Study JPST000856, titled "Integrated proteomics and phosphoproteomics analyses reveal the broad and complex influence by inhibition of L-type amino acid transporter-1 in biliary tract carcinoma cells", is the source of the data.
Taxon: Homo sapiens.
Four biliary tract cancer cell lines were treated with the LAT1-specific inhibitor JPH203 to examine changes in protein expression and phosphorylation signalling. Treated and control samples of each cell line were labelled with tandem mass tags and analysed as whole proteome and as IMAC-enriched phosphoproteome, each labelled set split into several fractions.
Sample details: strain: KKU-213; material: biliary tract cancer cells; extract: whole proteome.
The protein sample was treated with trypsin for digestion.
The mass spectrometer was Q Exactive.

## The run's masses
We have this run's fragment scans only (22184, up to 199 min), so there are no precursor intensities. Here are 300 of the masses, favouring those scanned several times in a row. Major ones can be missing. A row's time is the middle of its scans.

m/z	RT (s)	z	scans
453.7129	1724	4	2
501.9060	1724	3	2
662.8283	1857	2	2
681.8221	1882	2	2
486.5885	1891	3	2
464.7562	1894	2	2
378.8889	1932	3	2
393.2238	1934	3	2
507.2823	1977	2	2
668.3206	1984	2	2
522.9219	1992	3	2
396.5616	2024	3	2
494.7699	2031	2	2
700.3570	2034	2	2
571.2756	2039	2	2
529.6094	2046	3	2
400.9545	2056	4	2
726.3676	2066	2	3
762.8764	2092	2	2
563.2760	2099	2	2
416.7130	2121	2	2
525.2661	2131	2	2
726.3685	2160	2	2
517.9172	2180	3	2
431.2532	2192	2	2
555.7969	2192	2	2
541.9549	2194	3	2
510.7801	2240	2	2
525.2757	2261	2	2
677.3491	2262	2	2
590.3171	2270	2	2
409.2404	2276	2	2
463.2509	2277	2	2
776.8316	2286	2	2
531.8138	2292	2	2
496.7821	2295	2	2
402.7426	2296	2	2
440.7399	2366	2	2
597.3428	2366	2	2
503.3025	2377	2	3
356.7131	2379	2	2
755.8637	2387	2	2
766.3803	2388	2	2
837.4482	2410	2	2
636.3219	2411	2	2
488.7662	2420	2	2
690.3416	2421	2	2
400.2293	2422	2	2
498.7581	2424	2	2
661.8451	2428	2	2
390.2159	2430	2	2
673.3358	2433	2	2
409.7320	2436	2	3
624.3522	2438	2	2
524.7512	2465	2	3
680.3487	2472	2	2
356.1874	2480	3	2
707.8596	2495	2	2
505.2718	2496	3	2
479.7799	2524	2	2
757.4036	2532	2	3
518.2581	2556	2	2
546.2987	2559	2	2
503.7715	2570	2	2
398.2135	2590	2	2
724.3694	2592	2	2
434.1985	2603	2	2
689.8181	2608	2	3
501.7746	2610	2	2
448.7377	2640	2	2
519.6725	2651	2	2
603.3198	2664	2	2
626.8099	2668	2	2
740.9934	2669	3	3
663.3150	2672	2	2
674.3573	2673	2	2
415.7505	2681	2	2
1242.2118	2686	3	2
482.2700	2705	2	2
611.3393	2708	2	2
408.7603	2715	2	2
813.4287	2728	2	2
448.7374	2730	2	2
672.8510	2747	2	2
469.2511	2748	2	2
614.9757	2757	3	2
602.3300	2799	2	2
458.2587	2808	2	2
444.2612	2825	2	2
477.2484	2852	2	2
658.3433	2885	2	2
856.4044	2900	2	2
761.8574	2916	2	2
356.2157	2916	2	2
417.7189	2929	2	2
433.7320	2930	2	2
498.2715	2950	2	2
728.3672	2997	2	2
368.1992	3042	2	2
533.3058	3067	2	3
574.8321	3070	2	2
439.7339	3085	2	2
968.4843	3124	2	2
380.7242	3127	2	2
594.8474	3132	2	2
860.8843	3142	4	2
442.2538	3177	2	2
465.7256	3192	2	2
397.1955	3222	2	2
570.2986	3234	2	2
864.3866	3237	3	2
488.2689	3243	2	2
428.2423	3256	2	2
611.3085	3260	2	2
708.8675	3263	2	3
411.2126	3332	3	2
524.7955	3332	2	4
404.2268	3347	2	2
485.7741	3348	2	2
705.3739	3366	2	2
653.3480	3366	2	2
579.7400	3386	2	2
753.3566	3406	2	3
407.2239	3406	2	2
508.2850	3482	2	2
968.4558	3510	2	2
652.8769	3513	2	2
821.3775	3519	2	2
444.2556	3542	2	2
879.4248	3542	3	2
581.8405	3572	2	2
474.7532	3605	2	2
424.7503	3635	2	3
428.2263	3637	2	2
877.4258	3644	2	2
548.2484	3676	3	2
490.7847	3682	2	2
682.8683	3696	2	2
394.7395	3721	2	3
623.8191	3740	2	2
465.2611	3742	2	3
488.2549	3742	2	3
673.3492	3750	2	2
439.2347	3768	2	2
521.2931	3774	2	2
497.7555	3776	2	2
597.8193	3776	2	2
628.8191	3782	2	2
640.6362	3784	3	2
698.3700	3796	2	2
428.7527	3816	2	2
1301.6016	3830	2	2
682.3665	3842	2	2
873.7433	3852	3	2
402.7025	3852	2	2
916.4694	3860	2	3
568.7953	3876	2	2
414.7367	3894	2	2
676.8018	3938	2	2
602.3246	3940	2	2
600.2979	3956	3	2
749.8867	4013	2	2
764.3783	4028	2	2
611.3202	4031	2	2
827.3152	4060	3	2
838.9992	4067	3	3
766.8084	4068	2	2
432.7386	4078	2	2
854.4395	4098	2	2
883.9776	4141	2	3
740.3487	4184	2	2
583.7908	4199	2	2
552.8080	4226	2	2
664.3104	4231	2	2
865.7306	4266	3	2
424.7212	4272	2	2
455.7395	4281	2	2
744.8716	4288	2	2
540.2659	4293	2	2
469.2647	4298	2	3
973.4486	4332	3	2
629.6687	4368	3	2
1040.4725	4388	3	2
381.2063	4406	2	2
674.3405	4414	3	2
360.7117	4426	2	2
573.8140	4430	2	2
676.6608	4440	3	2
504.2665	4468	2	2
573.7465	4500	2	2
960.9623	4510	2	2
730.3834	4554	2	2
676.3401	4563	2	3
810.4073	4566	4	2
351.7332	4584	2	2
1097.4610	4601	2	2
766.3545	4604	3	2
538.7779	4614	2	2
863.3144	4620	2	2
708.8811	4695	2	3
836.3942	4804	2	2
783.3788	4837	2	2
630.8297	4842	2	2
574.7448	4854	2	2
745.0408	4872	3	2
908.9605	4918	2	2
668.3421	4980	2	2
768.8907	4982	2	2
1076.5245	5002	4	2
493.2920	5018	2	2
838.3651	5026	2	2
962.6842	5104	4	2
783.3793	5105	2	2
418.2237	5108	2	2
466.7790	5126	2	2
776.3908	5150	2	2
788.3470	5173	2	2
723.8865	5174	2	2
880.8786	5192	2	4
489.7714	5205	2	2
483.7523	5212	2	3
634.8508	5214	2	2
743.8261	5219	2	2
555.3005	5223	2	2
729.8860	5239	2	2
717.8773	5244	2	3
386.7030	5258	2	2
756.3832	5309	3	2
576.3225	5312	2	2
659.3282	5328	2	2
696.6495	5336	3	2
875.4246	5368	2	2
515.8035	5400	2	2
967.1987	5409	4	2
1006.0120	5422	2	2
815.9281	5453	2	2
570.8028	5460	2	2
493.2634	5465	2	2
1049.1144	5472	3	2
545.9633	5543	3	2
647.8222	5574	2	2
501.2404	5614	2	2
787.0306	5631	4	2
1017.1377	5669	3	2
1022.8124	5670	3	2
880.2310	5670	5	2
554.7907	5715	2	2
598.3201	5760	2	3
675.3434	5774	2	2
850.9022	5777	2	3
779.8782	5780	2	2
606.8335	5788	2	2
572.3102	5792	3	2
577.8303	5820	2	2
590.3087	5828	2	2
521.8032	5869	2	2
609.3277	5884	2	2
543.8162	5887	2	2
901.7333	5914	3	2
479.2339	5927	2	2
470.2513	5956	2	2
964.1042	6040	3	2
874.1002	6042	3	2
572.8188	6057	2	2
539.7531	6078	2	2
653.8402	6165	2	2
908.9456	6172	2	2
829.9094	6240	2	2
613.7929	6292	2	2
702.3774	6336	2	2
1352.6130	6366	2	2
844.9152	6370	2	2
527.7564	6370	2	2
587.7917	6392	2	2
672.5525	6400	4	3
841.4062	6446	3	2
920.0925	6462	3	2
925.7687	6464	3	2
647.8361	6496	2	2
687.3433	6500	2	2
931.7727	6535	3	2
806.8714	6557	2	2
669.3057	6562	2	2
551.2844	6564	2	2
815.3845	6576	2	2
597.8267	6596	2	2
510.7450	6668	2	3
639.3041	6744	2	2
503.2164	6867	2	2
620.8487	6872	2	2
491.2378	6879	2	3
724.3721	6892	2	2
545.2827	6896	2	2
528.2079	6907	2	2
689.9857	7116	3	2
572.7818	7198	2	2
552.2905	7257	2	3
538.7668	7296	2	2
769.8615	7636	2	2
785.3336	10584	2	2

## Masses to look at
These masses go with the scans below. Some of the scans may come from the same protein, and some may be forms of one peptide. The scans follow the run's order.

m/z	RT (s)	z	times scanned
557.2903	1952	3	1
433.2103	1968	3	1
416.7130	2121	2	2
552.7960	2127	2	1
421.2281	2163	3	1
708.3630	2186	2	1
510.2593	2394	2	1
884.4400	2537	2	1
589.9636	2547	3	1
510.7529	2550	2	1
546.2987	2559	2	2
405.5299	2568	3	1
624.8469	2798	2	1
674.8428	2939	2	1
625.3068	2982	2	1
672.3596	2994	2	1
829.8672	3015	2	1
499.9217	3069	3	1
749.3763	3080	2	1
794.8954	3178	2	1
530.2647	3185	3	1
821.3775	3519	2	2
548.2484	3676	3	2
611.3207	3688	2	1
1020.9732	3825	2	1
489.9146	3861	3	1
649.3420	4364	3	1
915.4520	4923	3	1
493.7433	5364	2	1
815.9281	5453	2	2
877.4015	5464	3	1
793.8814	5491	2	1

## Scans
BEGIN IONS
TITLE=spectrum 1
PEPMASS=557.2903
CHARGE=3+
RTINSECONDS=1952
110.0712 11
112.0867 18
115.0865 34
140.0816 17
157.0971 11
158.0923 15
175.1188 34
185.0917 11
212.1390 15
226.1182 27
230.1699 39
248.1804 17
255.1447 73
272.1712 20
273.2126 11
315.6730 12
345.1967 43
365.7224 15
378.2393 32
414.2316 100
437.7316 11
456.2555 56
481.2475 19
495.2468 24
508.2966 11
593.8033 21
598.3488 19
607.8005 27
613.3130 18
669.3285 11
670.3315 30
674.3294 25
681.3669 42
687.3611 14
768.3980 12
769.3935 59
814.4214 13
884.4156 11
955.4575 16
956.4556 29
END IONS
Match: (tmt)-ERDGQSSPQPSPR
P(correct): 90%
Runners-up: none
Peak annotations:
- y2-NH3, 255.1447
- y4, 456.2555
- y6, 681.3669
- cleaved tag, 230.1699
- y1, 175.1188
- b4-NH3, 670.3315
- b9 2+, 607.8005
- b7 2+, 495.2468
- y2, 272.1712
- imm R-NH3, 112.0867
- b3-NH3, 613.3130
- y1-NH3, 158.0923
- b4, 687.3611
- y7, 768.3980
- b3 2+, 315.6730

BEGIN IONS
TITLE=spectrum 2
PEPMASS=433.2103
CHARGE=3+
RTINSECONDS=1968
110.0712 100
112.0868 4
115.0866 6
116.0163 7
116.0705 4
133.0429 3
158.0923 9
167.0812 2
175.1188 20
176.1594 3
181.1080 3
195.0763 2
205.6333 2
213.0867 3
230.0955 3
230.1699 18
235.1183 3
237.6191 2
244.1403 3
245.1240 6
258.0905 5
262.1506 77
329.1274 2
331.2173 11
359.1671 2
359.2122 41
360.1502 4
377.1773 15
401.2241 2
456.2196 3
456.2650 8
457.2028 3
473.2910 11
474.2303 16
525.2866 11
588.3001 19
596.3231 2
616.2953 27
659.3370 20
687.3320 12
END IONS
Match: (tmt)-EPC(cam)AHPN(deam)SR
P(correct): 99%
Runners-up: none
Peak annotations:
- imm H, 110.0712
- y2, 262.1506
- b1, 359.2122
- b3, 616.2953
- y1, 175.1188
- a4, 659.3370
- a3, 588.3001
- cleaved tag, 230.1699
- y4, 474.2303
- y3, 377.1773
- b4, 687.3320
- a1, 331.2173
- y1-NH3, 158.0923
- b2, 456.2650
- y2-NH3, 245.1240
- internal PC(cam), 258.0905
- imm R-NH3, 112.0868
- y3-NH3, 360.1502
- internal PN(deam), 213.0867
- y2-H2O, 244.1403
- y4-H2O, 456.2196
- y4-NH3, 457.2028
- imm C(cam), 133.0429
- internal PC(cam)-CO, 230.0955
- internal HP, 235.1183
- y3-H2O, 359.1671
- y4 2+, 237.6191
- internal PC(cam)A, 329.1274

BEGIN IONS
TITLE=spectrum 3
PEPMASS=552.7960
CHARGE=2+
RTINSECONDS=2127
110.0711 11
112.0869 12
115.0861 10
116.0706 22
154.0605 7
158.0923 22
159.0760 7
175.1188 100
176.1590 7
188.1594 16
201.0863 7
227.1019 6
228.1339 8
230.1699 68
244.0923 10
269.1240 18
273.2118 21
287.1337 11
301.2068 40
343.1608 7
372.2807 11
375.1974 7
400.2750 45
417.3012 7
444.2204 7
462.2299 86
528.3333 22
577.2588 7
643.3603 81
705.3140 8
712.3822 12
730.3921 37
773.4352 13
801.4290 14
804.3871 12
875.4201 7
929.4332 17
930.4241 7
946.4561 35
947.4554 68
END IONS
Match: (tmt)-AVQDSAER
P(correct): 99%
Runners-up: none
Peak annotations:
- y1, 175.1188
- y4, 462.2299
- b4, 643.3603
- cleaved tag, 230.1699
- b2, 400.2750
- b1, 301.2068
- b5, 730.3921
- y1-NH3, 158.0923
- b3, 528.3333
- a1, 273.2118
- b6, 801.4290
- a6, 773.4352
- b5-H2O, 712.3822
- imm R-NH3, 112.0869
- y7, 804.3871
- a2, 372.2807
- y2-NH3, 287.1337
- internal QD, 244.0923
- y6, 705.3140
- internal VQ, 228.1339
- internal SA, 159.0760
- internal AE, 201.0863
- y5, 577.2588
- internal VQD, 343.1608
- y3, 375.1974
- y4-H2O, 444.2204

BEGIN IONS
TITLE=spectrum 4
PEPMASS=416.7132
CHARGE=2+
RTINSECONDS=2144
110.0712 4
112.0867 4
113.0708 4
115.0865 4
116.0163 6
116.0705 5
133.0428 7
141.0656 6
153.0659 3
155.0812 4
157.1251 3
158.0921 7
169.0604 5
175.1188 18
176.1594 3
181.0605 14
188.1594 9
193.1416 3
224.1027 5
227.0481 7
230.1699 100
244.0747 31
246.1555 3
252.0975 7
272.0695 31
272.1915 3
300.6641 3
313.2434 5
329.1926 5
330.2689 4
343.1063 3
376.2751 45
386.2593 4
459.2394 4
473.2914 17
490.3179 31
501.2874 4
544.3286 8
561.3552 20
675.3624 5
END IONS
Match: no peptide assigned

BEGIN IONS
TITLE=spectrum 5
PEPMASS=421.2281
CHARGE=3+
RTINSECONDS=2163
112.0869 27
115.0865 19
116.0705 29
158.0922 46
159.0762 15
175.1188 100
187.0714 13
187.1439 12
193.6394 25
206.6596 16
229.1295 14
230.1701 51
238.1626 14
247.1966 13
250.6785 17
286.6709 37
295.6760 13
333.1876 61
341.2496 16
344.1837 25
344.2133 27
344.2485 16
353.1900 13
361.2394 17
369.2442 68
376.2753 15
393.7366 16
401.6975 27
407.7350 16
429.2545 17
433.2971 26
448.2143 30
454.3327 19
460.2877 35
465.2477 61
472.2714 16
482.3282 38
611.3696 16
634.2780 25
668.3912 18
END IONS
Match: (tmt)-RLEGEDSAR
P(correct): 99%
Runners-up: none
Peak annotations:
- y1, 175.1188
- y3, 333.1876
- b6 2+, 465.2477
- cleaved tag, 230.1701
- y1-NH3, 158.0922
- b2-NH3, 482.3282
- y4, 448.2143
- imm R-NH3, 112.0869
- y6, 634.2780
- b1 2+, 193.6394
- b4-NH3, 668.3912
- b5 2+, 407.7350
- b3-NH3, 611.3696
- internal SA, 159.0762
- y2-NH3, 229.1295
- internal EG, 187.0714

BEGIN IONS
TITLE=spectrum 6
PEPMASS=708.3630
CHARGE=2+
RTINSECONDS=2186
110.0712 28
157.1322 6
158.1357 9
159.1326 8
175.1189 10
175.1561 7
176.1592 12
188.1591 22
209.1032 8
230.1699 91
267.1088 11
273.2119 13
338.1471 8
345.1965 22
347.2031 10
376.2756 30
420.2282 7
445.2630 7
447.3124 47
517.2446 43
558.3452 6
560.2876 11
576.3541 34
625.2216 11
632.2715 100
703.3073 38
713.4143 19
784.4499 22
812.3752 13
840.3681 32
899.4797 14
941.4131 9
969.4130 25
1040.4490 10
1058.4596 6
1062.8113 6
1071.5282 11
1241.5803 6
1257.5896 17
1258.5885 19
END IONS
Match: (tmt)-DGDDAHEAK(tmt)
P(correct): 99%
Runners-up: none
Peak annotations:
- b4, 632.2715
- cleaved tag, 230.1699
- y2, 447.3124
- b3, 517.2446
- b5, 703.3073
- y3, 576.3541
- b6, 840.3681
- y1, 376.2756
- imm H, 110.0712
- b7, 969.4130
- b1, 345.1965
- y5, 784.4499
- y4, 713.4143
- y6, 899.4797
- a6, 812.3752
- internal HE, 267.1088
- y8, 1071.5282
- b8, 1040.4490
- a7, 941.4131
- internal AH, 209.1032
- internal AHE, 338.1471
- y3-H2O, 558.3452

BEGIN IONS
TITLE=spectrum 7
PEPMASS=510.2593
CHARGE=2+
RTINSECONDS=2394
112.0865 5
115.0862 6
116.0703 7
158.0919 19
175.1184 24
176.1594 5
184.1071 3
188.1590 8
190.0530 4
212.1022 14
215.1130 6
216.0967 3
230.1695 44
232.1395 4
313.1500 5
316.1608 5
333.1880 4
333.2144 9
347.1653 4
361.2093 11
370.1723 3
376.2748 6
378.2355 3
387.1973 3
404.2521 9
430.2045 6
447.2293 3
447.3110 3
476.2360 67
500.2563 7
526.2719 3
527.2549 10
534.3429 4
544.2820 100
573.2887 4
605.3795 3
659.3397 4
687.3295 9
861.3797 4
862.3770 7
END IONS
Match: (tmt)-MDPNTGR
P(correct): 99%
Runners-up: none
Peak annotations:
- y5, 544.2820
- b2, 476.2360
- cleaved tag, 230.1695
- y1, 175.1184
- y1-NH3, 158.0919
- internal PN, 212.1022
- b1, 361.2093
- y5-NH3, 527.2549
- b4, 687.3295
- a1, 333.2144
- y4-NH3, 430.2045
- y2-NH3, 215.1130
- imm R-NH3, 112.0865
- internal PNT, 313.1500
- y3-NH3, 316.1608
- a4, 659.3397
- b3, 573.2887
- y2, 232.1395
- y3, 333.1880
- internal PNTG, 370.1723
- y5-H2O, 526.2719
- y4, 447.2293
- internal NT, 216.0967
- internal PN-CO, 184.1071

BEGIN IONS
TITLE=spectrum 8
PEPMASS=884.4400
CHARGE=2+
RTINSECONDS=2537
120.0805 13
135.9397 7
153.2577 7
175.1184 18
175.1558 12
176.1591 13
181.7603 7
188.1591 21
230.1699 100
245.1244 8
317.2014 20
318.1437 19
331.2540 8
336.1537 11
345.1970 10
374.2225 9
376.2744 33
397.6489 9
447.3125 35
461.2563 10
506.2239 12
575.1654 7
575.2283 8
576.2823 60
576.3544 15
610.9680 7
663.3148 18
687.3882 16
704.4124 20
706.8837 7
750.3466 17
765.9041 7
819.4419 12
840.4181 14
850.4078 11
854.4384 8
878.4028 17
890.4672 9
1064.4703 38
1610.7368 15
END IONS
Match: (tmt)-SGSDSSQADQEAK(tmt)
P(correct): 99%
Runners-up: none
Peak annotations:
- cleaved tag, 230.1699
- b4, 576.2823
- b9, 1064.4703
- y2, 447.3125
- y1, 376.2744
- y4, 704.4124
- b1, 317.2014
- b5, 663.3148
- b6, 750.3466
- b7, 878.4028
- y4-NH3, 687.3882
- y3, 576.3544
- y5, 819.4419
- a7, 850.4078
- b3, 461.2563
- b2, 374.2225

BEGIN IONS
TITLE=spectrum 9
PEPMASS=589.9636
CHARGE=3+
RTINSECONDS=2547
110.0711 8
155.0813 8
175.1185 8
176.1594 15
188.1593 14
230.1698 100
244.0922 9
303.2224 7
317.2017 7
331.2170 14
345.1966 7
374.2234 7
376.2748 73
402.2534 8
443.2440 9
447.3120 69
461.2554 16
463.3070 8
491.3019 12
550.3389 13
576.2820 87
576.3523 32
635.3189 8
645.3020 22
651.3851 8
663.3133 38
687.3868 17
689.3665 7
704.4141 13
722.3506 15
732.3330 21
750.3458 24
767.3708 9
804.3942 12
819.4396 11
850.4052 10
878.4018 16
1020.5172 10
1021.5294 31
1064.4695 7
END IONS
The same neutral mass as scan 8, at another charge and at about the same time. Shared peaks include that scan's b6, b7, b9, y1, y2, y3, y4 and y5.
Match: (tmt)-SGSDSSQADQEAK(tmt)
P(correct): 99%
Runners-up: none
Peak annotations:
- cleaved tag, 230.1698
- b4, 576.2820
- y1, 376.2748
- y2, 447.3120
- b5, 663.3133
- y3, 576.3523
- b6, 750.3458
- b5-H2O, 645.3020
- b6-H2O, 732.3330
- y4-NH3, 687.3868
- b3, 461.2554
- b7, 878.4018
- a6, 722.3506
- y4, 704.4141
- y5, 819.4396
- a7, 850.4052
- b3-H2O, 443.2440
- internal DQ, 244.0922
- a5, 635.3189
- b1, 317.2017
- b9, 1064.4695
- b2, 374.2234

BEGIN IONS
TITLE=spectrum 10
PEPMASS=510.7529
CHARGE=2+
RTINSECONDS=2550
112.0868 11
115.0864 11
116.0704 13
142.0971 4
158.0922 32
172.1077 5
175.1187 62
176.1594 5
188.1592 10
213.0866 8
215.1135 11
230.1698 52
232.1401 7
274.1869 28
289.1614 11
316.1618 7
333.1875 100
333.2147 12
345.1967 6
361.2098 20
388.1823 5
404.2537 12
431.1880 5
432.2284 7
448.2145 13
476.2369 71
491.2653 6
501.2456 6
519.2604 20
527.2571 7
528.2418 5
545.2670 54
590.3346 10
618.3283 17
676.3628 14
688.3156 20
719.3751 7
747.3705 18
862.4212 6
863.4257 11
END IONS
Against scan 7, this peptide measures about 0.99 Da heavier. Shared peaks include scan 7's b1, b2, y1, y2 and y3. Shifted by that mass: scan 7's b4 to 688.3156, y4 to 448.2145, y5 to 545.2670.
Match: (tmt)-MDPN(deam)TGR
P(correct): 99%
Runners-up: none
Peak annotations:
- y3, 333.1875
- b2, 476.2369
- y1, 175.1187
- y5, 545.2670
- cleaved tag, 230.1698
- y1-NH3, 158.0922
- b4, 688.3156
- b1, 361.2098
- y4, 448.2145
- a1, 333.2147
- y2-NH3, 215.1135
- imm R-NH3, 112.0868
- internal DP, 213.0866
- y3-NH3, 316.1618
- y5-H2O, 527.2571
- y2, 232.1401
- y4-NH3, 431.1880
- y5-NH3, 528.2418

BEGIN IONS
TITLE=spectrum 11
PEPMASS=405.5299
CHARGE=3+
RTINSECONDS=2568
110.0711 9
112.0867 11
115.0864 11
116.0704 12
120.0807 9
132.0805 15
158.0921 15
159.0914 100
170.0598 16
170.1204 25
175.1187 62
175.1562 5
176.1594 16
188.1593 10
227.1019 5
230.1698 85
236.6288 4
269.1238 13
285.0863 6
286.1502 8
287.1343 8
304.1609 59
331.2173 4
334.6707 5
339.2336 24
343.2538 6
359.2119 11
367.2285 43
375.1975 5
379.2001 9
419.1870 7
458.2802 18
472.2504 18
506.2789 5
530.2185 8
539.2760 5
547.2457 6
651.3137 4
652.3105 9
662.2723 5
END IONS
Match: (tmt)-HWDQN(deam)ER
P(correct): 99%
Runners-up: none
Peak annotations:
- imm W, 159.0914
- cleaved tag, 230.1698
- y1, 175.1187
- y2, 304.1609
- b1, 367.2285
- a1, 339.2336
- y1-NH3, 158.0921
- imm R-NH3, 112.0867
- imm H, 110.0711
- y2-NH3, 287.1343
- y2-H2O, 286.1502
- y4-NH3, 530.2185
- y3, 419.1870
- y4, 547.2457
- y5, 662.2723
- b3 2+, 334.6707

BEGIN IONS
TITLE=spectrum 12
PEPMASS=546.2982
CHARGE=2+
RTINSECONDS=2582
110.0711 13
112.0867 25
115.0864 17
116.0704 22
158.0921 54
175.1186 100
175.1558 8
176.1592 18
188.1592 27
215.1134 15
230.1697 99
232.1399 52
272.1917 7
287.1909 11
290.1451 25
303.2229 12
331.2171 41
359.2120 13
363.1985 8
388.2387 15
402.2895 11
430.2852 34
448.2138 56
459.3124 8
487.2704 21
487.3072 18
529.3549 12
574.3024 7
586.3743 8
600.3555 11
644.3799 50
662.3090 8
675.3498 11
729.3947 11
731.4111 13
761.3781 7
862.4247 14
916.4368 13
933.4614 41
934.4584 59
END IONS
Match: (tmt)-TVVDSEGR
P(correct): 99%
Runners-up: none
Peak annotations:
- y1, 175.1186
- cleaved tag, 230.1697
- y4, 448.2138
- y1-NH3, 158.0921
- y2, 232.1399
- b4, 644.3799
- b1, 331.2171
- b2, 430.2852
- imm R-NH3, 112.0867
- y2-NH3, 215.1134
- b5, 731.4111
- b3, 529.3549
- a1, 303.2229
- a2, 402.2895
- y6, 662.3090
- y7, 761.3781

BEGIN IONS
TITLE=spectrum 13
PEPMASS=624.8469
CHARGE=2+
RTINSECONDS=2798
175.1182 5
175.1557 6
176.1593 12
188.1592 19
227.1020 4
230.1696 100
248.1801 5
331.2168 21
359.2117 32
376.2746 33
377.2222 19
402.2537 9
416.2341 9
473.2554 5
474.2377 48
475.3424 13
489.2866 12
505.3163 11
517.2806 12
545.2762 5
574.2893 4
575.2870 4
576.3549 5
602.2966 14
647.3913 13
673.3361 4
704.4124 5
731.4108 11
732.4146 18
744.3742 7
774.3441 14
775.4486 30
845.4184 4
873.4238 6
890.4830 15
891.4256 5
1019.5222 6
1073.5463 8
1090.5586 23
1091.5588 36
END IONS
Match: (tmt)-EN(deam)AGAAEK(tmt)
P(correct): 99%
Runners-up: none
Peak annotations:
- cleaved tag, 230.1696
- b2, 474.2377
- y1, 376.2746
- b1, 359.2117
- y6, 775.4486
- a1, 331.2168
- y7, 890.4830
- b4, 602.2966
- y4, 647.3913
- a3, 517.2806
- y2, 505.3163
- b6, 744.3742
- y3, 576.3549
- y5, 704.4124
- b3, 545.2762
- b5, 673.3361

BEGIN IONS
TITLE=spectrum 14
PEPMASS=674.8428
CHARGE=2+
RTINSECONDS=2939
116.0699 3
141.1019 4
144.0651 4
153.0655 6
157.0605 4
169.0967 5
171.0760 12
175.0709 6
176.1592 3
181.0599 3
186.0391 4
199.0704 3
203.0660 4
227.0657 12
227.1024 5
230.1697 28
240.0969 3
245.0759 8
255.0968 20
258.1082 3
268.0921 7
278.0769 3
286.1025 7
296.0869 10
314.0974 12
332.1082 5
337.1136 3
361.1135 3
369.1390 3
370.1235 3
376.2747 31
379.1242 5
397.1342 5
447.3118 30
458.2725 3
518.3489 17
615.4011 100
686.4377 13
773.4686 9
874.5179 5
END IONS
Match: none found

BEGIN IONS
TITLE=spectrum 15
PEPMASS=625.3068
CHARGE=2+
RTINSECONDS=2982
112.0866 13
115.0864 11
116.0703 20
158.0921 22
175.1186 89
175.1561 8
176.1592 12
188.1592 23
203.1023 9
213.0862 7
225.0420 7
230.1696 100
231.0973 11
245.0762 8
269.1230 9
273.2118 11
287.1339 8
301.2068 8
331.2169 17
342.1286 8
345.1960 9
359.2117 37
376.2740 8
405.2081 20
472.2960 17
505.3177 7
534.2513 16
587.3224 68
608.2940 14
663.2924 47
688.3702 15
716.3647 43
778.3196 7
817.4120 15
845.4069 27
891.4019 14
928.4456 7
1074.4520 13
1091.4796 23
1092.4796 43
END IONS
Match: (tmt)-ELDEETER
P(correct): 99%
Runners-up: none
Peak annotations:
- cleaved tag, 230.1696
- y1, 175.1186
- b3, 587.3224
- y5, 663.2924
- b4, 716.3647
- b1, 359.2117
- b5, 845.4069
- y1-NH3, 158.0921
- y3, 405.2081
- a1, 331.2169
- b2, 472.2960
- y4, 534.2513
- a5, 817.4120
- a4, 688.3702
- y7, 891.4019
- imm R-NH3, 112.0866
- internal ET, 231.0973
- internal ET-CO, 203.1023
- internal DE, 245.0762
- y2-NH3, 287.1339
- b6-H2O, 928.4456
- y6, 778.3196
- internal ET-H2O, 213.0862

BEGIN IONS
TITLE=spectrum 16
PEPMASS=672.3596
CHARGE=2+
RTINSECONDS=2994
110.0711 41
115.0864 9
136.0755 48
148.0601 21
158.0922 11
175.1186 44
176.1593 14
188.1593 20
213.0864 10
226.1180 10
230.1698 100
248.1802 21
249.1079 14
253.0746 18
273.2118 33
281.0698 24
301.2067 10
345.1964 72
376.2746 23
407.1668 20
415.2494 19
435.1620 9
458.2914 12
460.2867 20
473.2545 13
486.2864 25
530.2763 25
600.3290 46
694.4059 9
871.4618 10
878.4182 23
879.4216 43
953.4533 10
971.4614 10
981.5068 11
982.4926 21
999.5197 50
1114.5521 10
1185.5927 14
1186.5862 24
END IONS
Match: (tmt)-N(deam)QGPQESVVR
P(correct): 99%
Runners-up: none
Peak annotations:
- cleaved tag, 230.1698
- b1, 345.1964
- y9, 999.5197
- y1, 175.1186
- b3, 530.2763
- y9-NH3, 982.4926
- y4, 460.2867
- b2, 473.2545
- y1-NH3, 158.0922
- y9-H2O, 981.5068
- y8, 871.4618
- b7-H2O, 953.4533
- b7, 971.4614

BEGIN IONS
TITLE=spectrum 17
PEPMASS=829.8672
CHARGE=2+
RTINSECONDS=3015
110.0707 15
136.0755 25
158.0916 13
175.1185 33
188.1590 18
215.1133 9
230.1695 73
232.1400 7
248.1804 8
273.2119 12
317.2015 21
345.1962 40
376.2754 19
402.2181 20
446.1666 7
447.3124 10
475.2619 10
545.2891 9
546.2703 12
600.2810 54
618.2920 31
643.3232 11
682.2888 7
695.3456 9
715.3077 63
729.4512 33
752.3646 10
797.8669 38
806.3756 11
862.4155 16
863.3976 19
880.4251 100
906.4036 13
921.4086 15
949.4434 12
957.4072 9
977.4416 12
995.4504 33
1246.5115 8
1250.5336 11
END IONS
Match: (tmt)-DGM(ox)DN(deam)QGGYGSVGR
P(correct): 99%
Runners-up: none
Peak annotations:
- y9, 880.4251
- cleaved tag, 230.1695
- b5-CH4SO, 715.3077
- b4-CH4SO, 600.2810
- b1, 345.1962
- parent-CH4SO 2+, 797.8669
- y1, 175.1185
- y10, 995.4504
- imm Y, 136.0755
- a1, 317.2015
- b2, 402.2181
- y9-NH3, 863.3976
- y9-H2O, 862.4155
- y1-NH3, 158.0916
- y10-H2O, 977.4416
- y13-CH4SO, 1250.5336
- y5, 475.2619
- y8, 752.3646
- y2-NH3, 215.1133
- y7, 695.3456
- b8-CH4SO, 957.4072
- y2, 232.1400

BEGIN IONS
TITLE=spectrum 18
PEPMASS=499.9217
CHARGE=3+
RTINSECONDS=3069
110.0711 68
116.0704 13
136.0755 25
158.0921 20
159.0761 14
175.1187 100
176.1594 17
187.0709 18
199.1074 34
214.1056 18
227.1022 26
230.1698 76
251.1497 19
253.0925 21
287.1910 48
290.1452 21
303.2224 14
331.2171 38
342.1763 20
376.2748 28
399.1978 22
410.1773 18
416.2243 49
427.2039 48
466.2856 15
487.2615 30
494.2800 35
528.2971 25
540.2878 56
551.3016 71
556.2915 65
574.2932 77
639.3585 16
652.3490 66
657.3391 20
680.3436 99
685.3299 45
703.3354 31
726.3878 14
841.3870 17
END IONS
Match: (tmt)-GPN(deam)GESSVIHDR
P(correct): 85%
Runners-up: another sequence or form, 15%
Peak annotations:
- y1, 175.1187
- cleaved tag, 230.1698
- imm H, 110.0711
- b4, 556.2915
- y4, 540.2878
- b1, 287.1910
- y3, 427.2039
- b5, 685.3299
- a4, 528.2971
- y2, 290.1452
- y1-NH3, 158.0921
- a5, 657.3391
- y3-NH3, 410.1773
- y3 2+, 214.1056
- b7-H2O, 841.3870
- y5, 639.3585
- y6, 726.3878

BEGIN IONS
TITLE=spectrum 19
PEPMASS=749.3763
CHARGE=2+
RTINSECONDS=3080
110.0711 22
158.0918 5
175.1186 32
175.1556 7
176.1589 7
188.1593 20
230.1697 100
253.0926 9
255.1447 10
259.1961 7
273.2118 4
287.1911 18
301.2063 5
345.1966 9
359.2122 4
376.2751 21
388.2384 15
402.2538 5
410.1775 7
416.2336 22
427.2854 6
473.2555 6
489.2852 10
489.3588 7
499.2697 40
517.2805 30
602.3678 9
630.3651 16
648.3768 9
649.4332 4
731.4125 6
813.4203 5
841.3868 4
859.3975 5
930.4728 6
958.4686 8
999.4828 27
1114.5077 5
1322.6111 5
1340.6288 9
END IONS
Match: (tmt)-GPN(deam)GESSVIHDR
P(correct): 99%
Runners-up: none
Peak annotations:
- cleaved tag, 230.1697
- b3, 499.2697
- y1, 175.1186
- y9, 999.4828
- imm H, 110.0711
- b1, 287.1911
- b8, 958.4686
- y3-NH3, 410.1775
- a1, 259.1961
- a8, 930.4728
- y1-NH3, 158.0918
- b7, 859.3975
- y10, 1114.5077
- y7, 813.4203
- b7-H2O, 841.3868

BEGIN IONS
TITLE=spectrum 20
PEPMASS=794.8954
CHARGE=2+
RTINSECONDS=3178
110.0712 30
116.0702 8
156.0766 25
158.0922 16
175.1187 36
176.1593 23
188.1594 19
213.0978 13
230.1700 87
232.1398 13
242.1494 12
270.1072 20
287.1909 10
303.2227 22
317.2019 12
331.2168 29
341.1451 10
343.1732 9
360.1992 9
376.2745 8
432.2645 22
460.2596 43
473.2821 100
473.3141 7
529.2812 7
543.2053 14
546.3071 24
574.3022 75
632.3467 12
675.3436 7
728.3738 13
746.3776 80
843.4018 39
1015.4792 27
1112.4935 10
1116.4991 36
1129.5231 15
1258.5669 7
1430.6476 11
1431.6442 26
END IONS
Match: (tmt)-TENPGDASDLQGR
P(correct): 99%
Runners-up: none
Peak annotations:
- y4, 473.2821
- cleaved tag, 230.1700
- y7, 746.3776
- b3, 574.3022
- b2, 460.2596
- b6, 843.4018
- y1, 175.1187
- b9, 1116.4991
- b1, 331.2168
- y10, 1015.4792
- a3, 546.3071
- a1, 303.2227
- a2, 432.2645
- internal PGD, 270.1072
- y1-NH3, 158.0922
- y11, 1129.5231
- internal PGDASD, 543.2053
- y2, 232.1398
- b5, 728.3738
- internal LQ, 242.1494
- internal ENP, 341.1451
- y11-NH3, 1112.4935
- y3, 360.1992
- y3-NH3, 343.1732
- y12, 1258.5669
- y6, 675.3436

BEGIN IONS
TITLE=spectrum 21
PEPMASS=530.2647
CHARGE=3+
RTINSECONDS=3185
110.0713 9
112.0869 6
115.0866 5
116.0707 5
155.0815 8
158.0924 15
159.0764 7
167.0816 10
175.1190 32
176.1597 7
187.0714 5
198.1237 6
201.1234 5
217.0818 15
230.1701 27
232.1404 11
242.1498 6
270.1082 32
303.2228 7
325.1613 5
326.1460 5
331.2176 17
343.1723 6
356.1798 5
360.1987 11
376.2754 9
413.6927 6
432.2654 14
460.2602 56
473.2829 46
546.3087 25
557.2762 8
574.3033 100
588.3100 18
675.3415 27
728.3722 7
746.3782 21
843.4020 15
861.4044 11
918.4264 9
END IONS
Same neutral mass as scan 20, at another charge and at about the same time. The peaks in common include scan 20's b5, b6, y1, y2, y3, y4, y6 and y7.
Match: (tmt)-TENPGDASDLQGR
P(correct): 99%
Runners-up: none
Peak annotations:
- b3, 574.3033
- b2, 460.2602
- y4, 473.2829
- y1, 175.1190
- internal PGD, 270.1082
- cleaved tag, 230.1701
- y6, 675.3415
- a3, 546.3087
- y7, 746.3782
- y5, 588.3100
- b1, 331.2176
- y1-NH3, 158.0924
- b6, 843.4020
- a2, 432.2654
- y3, 360.1987
- y2, 232.1404
- y8, 861.4044
- y9, 918.4264
- internal PG, 155.0815
- b3-NH3, 557.2762
- internal AS, 159.0764
- b5, 728.3722
- a1, 303.2228
- internal LQ, 242.1498
- y3-NH3, 343.1723
- imm R-NH3, 112.0869
- internal DA, 187.0714

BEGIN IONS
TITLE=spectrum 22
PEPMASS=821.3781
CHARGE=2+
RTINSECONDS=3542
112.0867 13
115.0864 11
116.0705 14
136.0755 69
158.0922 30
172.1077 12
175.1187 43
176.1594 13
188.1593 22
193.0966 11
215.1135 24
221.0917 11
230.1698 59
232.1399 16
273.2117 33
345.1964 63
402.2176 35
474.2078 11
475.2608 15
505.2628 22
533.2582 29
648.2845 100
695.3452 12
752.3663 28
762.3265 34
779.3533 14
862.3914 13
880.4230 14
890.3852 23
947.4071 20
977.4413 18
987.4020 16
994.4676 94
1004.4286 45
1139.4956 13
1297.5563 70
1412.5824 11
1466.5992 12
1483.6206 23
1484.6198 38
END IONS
Compared with scan 17, the neutral mass is about 16.98 Da lighter. The peaks in common include that scan's b1, b2, y1, y2, y5, y7, y8 and y9.
Match: (tmt)-DGMDNQGGYGSVGR
P(correct): 99%
Runners-up: none
Peak annotations:
- b4, 648.2845
- y10, 994.4676
- y13, 1297.5563
- imm Y, 136.0755
- b1, 345.1964
- cleaved tag, 230.1698
- b8, 1004.4286
- y1, 175.1187
- b2, 402.2176
- b5, 762.3265
- y1-NH3, 158.0922
- b3, 533.2582
- y8, 752.3663
- y2-NH3, 215.1135
- b6, 890.3852
- a3, 505.2628
- b7, 947.4071
- y10-NH3, 977.4413
- b8-NH3, 987.4020
- y2, 232.1399
- y5, 475.2608
- y9, 880.4230
- imm R-NH3, 112.0867
- a6, 862.3914
- y7, 695.3452
- internal GY, 221.0917
- internal GY-CO, 193.0966

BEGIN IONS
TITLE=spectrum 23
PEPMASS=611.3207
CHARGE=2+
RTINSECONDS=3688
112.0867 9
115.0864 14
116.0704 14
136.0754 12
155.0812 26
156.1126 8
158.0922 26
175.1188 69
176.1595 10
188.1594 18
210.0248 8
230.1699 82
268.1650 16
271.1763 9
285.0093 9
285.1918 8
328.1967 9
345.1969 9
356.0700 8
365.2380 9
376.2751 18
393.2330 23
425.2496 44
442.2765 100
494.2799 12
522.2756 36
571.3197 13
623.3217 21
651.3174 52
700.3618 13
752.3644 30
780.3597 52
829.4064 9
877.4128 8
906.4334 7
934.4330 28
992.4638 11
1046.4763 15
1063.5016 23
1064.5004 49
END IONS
Match: (tmt)-YEEEPGLR
P(correct): 99%
Runners-up: none
Peak annotations:
- y4, 442.2765
- cleaved tag, 230.1699
- y1, 175.1188
- b4, 780.3597
- b3, 651.3174
- y4-NH3, 425.2496
- b2, 522.2756
- a4, 752.3644
- b6, 934.4330
- internal PG, 155.0812
- y1-NH3, 158.0922
- b1, 393.2330
- a3, 623.3217
- internal PGL, 268.1650
- y5, 571.3197
- y6, 700.3618
- imm Y, 136.0754
- a2, 494.2799
- y2-NH3, 271.1763
- a1, 365.2380
- imm R-NH3, 112.0867
- y7, 829.4064
- y3-NH3, 328.1967
- b5, 877.4128
- a6, 906.4334

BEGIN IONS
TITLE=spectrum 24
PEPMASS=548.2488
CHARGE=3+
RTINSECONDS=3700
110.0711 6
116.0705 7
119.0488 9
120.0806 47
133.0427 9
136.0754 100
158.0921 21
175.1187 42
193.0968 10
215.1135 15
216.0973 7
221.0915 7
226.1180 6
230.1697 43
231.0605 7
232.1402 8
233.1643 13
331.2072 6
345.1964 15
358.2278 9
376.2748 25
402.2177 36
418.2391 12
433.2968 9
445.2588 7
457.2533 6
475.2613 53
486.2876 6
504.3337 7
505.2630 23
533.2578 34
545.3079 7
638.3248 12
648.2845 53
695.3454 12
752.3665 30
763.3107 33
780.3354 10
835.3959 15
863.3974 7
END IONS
Against scan 22, the neutral mass is about 0.98 Da heavier. Recurring here: scan 22's b2, b3, b4, y1, y2, y5, y7 and y8. Shifted by that mass: scan 22's b5 to 763.3107.
Match: (tmt)-DGMDN(deam)QGGYGSVGR
P(correct): 98%
Runners-up: none
Peak annotations:
- imm Y, 136.0754
- b4, 648.2845
- y5, 475.2613
- cleaved tag, 230.1697
- y1, 175.1187
- b2, 402.2177
- b3, 533.2578
- b5, 763.3107
- y8, 752.3665
- a3, 505.2630
- y1-NH3, 158.0921
- b1, 345.1964
- y2-NH3, 215.1135
- y6, 638.3248
- y4, 418.2391
- y7, 695.3454
- internal GY-CO, 193.0968
- y2, 232.1402
- internal GY, 221.0915
- y9-NH3, 863.3974
- internal DN(deam), 231.0605
- y3, 331.2072
- y5-H2O, 457.2533

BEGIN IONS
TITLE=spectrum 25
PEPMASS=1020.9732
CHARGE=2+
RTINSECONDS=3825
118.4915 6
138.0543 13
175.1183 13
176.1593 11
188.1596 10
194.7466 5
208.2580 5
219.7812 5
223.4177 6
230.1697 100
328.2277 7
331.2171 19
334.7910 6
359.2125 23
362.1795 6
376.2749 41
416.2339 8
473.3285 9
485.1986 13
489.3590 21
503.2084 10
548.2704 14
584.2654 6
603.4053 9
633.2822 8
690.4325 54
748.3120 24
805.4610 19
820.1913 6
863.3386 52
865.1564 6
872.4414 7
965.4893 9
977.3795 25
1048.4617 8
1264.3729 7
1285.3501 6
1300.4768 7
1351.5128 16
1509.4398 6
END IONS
Match: (tmt)-EGC(cam)GDDNVC(cam)N(deam)SNLK(tmt)
P(correct): 99%
Runners-up: none
Peak annotations:
- cleaved tag, 230.1697
- y4, 690.4325
- b6, 863.3386
- y1, 376.2749
- b7, 977.3795
- b5, 748.3120
- b1, 359.2125
- y2, 489.3590
- a1, 331.2171
- y5, 805.4610
- b10, 1351.5128
- a3, 548.2704
- y3, 603.4053
- y6, 965.4893
- b2, 416.2339
- b4, 633.2822

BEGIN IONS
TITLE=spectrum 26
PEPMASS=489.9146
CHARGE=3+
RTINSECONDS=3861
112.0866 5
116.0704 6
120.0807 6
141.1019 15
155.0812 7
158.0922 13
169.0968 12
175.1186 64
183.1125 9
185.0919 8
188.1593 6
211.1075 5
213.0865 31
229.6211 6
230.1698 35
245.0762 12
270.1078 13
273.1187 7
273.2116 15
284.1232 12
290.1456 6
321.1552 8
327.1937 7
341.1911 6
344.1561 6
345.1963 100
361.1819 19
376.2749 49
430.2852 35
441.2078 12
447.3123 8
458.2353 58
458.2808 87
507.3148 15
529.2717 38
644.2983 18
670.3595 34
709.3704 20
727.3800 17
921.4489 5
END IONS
Match: (tmt)-DLPDGPDAPADR
P(correct): 99%
Runners-up: none
Peak annotations:
- b1, 345.1963
- b2, 458.2808
- y1, 175.1186
- y4, 458.2353
- y5, 529.2717
- a2, 430.2852
- cleaved tag, 230.1698
- b4, 670.3595
- internal PD, 213.0865
- b5-H2O, 709.3704
- y3, 361.1819
- y6, 644.2983
- b5, 727.3800
- internal AP-CO, 141.1019
- internal PDG, 270.1078
- y1-NH3, 158.0922
- y4-NH3, 441.2078
- internal PDA, 284.1232
- internal AP, 169.0968
- internal PD-CO, 185.0919
- y2-NH3, 273.1187
- internal GP, 155.0812
- y4 2+, 229.6211
- y3-NH3, 344.1561
- y2, 290.1456
- imm R-NH3, 112.0866
- b7-H2O, 921.4489

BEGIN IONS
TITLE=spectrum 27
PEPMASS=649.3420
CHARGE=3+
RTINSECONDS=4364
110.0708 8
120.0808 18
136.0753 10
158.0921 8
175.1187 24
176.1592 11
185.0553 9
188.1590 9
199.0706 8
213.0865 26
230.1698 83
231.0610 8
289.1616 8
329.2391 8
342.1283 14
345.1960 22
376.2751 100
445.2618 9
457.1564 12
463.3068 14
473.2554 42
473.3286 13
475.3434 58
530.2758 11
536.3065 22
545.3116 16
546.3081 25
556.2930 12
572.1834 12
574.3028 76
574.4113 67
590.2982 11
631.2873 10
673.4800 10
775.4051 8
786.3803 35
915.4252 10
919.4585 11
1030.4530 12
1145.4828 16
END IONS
Match: (tmt)-DQTPDEN(deam)DQVVVK(tmt)
P(correct): 99%
Runners-up: none
Peak annotations:
- y1, 376.2751
- cleaved tag, 230.1698
- b3, 574.3028
- y3, 574.4113
- y2, 475.3434
- b2, 473.2554
- b5, 786.3803
- internal PD, 213.0865
- a3, 546.3081
- b1, 345.1960
- b8, 1145.4828
- internal PDE, 342.1283
- internal PDEN(deam), 457.1564
- b3-H2O, 556.2930
- internal PDEN(deam)D, 572.1834
- b7, 1030.4530
- y4, 673.4800
- b6, 915.4252
- a2, 445.2618
- internal N(deam)D, 231.0610

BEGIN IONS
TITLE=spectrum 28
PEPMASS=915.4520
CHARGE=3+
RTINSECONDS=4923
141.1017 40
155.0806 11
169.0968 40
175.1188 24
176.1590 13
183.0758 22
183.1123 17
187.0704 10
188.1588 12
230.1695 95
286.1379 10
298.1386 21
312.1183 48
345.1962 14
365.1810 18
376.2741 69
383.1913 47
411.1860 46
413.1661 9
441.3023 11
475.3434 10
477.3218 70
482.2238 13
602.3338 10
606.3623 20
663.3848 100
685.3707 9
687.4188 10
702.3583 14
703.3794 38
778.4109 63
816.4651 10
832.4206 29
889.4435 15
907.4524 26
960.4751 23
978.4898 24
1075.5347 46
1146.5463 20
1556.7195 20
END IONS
Match: unknown

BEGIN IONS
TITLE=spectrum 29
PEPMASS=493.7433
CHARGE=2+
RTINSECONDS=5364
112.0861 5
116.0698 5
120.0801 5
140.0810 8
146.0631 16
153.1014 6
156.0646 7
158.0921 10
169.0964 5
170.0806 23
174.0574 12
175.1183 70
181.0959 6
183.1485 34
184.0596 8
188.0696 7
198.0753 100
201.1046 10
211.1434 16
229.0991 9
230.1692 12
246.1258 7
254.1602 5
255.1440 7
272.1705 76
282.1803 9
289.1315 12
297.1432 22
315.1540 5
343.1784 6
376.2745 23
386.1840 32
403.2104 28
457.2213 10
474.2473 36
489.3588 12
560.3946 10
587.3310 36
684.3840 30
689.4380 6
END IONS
Match: (ac)-MEPLAPMR
P(correct): 95%
Runners-up: none
Peak annotations:
- y1, 175.1183
- y5, 587.3310
- y4, 474.2473
- y3-NH3, 386.1840
- y6, 684.3840
- y3, 403.2104
- a1, 146.0631
- b1, 174.0574
- y2-NH3, 289.1315
- y4-NH3, 457.2213
- y1-NH3, 158.0921
- internal PLA, 282.1803
- imm R-NH3, 112.0861

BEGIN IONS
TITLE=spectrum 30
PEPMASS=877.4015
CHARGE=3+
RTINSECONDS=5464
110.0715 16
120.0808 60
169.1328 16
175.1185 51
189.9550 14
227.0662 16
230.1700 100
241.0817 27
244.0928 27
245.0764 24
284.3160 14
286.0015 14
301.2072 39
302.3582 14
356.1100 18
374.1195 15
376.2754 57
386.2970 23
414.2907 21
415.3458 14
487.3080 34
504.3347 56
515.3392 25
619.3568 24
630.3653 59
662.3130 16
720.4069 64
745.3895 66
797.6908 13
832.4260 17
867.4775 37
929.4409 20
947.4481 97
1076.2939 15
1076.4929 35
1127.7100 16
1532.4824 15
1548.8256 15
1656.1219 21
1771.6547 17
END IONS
Match: (tmt)-ALTDDSDENEEEDAFTDQK(tmt)
P(correct): 99%
Runners-up: none
Peak annotations:
- cleaved tag, 230.1700
- b7, 947.4481
- b5, 745.3895
- y4, 720.4069
- imm F, 120.0808
- b4, 630.3653
- y1, 376.2754
- y2, 504.3347
- b1, 301.2072
- y5, 867.4775
- b8, 1076.4929
- y2-NH3, 487.3080
- internal EN, 244.0928
- b3, 515.3392
- internal DE, 245.0764
- y3, 619.3568
- a2, 386.2970
- b2, 414.2907
- b7-H2O, 929.4409
- internal EED-H2O, 356.1100
- b6, 832.4260
- internal DE-H2O, 227.0662
- internal EED, 374.1195

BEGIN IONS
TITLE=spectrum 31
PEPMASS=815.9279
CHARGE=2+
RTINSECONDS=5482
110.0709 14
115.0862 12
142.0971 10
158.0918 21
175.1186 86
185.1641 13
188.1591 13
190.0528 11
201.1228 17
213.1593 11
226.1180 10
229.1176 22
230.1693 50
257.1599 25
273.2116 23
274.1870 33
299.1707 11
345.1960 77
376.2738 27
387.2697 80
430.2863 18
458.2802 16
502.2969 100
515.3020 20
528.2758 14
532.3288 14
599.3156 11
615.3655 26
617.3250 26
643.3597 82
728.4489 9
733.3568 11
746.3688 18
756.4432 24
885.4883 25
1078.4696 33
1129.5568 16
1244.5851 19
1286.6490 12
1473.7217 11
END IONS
Match: (tmt)-DLGQIEEN(deam)DLVR
P(correct): 99%
Runners-up: none
Peak annotations:
- y4, 502.2969
- y1, 175.1186
- b4, 643.3597
- y3, 387.2697
- b1, 345.1960
- cleaved tag, 230.1693
- y2, 274.1870
- a4, 615.3655
- y5, 617.3250
- y2-NH3, 257.1599
- b6, 885.4883
- b5, 756.4432
- internal DL, 229.1176
- y1-NH3, 158.0918
- b3, 515.3020
- b9, 1244.5851
- y6, 746.3688
- a2, 430.2863
- internal DL-CO, 201.1228
- b8, 1129.5568
- b2, 458.2802
- internal LV-CO, 185.1641
- y11, 1286.6490
- internal LV, 213.1593
- y5-H2O, 599.3156
- internal LGQ, 299.1707
- a5, 728.4489

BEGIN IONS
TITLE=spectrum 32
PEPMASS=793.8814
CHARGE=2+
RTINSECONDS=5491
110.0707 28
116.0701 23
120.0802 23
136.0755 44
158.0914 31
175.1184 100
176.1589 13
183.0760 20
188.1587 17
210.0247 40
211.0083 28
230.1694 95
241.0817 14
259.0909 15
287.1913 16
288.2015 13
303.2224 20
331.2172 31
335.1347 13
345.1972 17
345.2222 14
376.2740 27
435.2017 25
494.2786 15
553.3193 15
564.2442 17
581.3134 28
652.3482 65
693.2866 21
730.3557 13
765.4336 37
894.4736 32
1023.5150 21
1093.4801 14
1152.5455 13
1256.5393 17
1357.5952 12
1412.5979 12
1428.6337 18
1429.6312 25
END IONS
Match: (tmt)-TYSALEEEMER
P(correct): 99%
Runners-up: none
Peak annotations:
- y1, 175.1184
- cleaved tag, 230.1694
- b4, 652.3482
- imm Y, 136.0755
- b5, 765.4336
- b6, 894.4736
- b1, 331.2172
- y1-NH3, 158.0914
- b3, 581.3134
- y3, 435.2017
- b7, 1023.5150
- y5, 693.2866
- a1, 303.2224
- y4, 564.2442
- y10, 1256.5393
- internal EE, 259.0909
- b2, 494.2786
- a3, 553.3193
- internal EE-H2O, 241.0817
- y9, 1093.4801
- b8, 1152.5455

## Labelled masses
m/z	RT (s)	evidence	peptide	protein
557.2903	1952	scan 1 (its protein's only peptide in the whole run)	(tmt)-ERDGQSSPQPSPR	CARMIL1 (rests on one peptide)
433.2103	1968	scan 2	(tmt)-EPC(cam)AHPN(deam)SR	PCK2 (or a close relative)
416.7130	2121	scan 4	unknown	-
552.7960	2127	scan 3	(tmt)-AVQDSAER	PPL
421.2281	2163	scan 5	(tmt)-RLEGEDSAR	PCK2
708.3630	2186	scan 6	(tmt)-DGDDAHEAK(tmt)	ITGA6 (or a close relative)
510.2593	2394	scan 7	(tmt)-MDPNTGR	HNRNPAB (or a close relative)
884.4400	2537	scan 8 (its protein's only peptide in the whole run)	(tmt)-SGSDSSQADQEAK(tmt)	UBE2J1 (rests on one peptide)
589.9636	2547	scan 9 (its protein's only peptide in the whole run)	(tmt)-SGSDSSQADQEAK(tmt)	UBE2J1 (rests on one peptide)
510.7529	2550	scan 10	(tmt)-MDPN(deam)TGR	HNRNPAB (or a close relative)
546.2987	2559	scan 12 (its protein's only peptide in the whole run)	(tmt)-TVVDSEGR	HAX1 (rests on one peptide)
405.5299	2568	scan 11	(tmt)-HWDQN(deam)ER	SLC3A2
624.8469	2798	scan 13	(tmt)-EN(deam)AGAAEK(tmt)	IGF2BP3 (or a close relative)
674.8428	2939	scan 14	unknown	-
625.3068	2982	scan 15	(tmt)-ELDEETER	PPL
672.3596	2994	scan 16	(tmt)-N(deam)QGPQESVVR	PPL
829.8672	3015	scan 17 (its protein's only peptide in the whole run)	(tmt)-DGM(ox)DN(deam)QGGYGSVGR	HNRNPH3 (rests on one peptide)
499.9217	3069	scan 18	(tmt)-GPN(deam)GESSVIHDR	PPL
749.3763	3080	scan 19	(tmt)-GPN(deam)GESSVIHDR	PPL
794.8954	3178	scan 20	(tmt)-TENPGDASDLQGR	PPL
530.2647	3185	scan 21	(tmt)-TENPGDASDLQGR	PPL
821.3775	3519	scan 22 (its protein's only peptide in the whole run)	(tmt)-DGMDNQGGYGSVGR	HNRNPH3 (rests on one peptide)
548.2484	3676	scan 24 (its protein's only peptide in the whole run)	(tmt)-DGMDN(deam)QGGYGSVGR	HNRNPH3 (rests on one peptide)
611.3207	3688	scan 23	(tmt)-YEEEPGLR	PPL
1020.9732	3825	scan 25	(tmt)-EGC(cam)GDDNVC(cam)N(deam)SNLK(tmt)	ITGA6 (or a close relative)
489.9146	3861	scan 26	(tmt)-DLPDGPDAPADR	SNAP29
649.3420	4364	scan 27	(tmt)-DQTPDEN(deam)DQVVVK(tmt)	IGF2BP3
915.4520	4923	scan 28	unknown	-
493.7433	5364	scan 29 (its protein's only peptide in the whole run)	(ac)-MEPLAPMR	TMEM181 (rests on one peptide)
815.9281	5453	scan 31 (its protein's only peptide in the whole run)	(tmt)-DLGQIEEN(deam)DLVR	DIP2B (rests on one peptide)
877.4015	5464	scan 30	(tmt)-ALTDDSDENEEEDAFTDQK(tmt)	PATJ
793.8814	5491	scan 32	(tmt)-TYSALEEEMER	HMOX2

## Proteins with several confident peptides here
- Scans 2 and 5: 2 peptides of Phosphoenolpyruvate carboxykinase [GTP], mitochondrial (PCK2, Q16822). These scans cover residues 415-423 and 561-569 of its 640 residues. 1 of the peptides could also come from a close relative.
- Scans 3, 15, 16, 18, 19, 20, 21 and 23: 6 peptides of Periplakin (PPL, O60437). These scans cover residues 493-505, 538-545, 898-905, 925-934, 1358-1365 and 1702-1713 of its 1756 residues.
- Scans 6 and 25: 2 peptides of Isoform Alpha-6X1A of Integrin alpha-6 (ITGA6, P23229-2). These scans cover residues 624-637 and 691-699 of its 1073 residues. Each could also come from a close relative.
- Scans 13 and 27: 2 peptides of Insulin-like growth factor 2 mRNA-binding protein 3 (IGF2BP3, O00425). These scans cover residues 235-242 and 526-538 of its 579 residues. 1 of the peptides could also come from a close relative.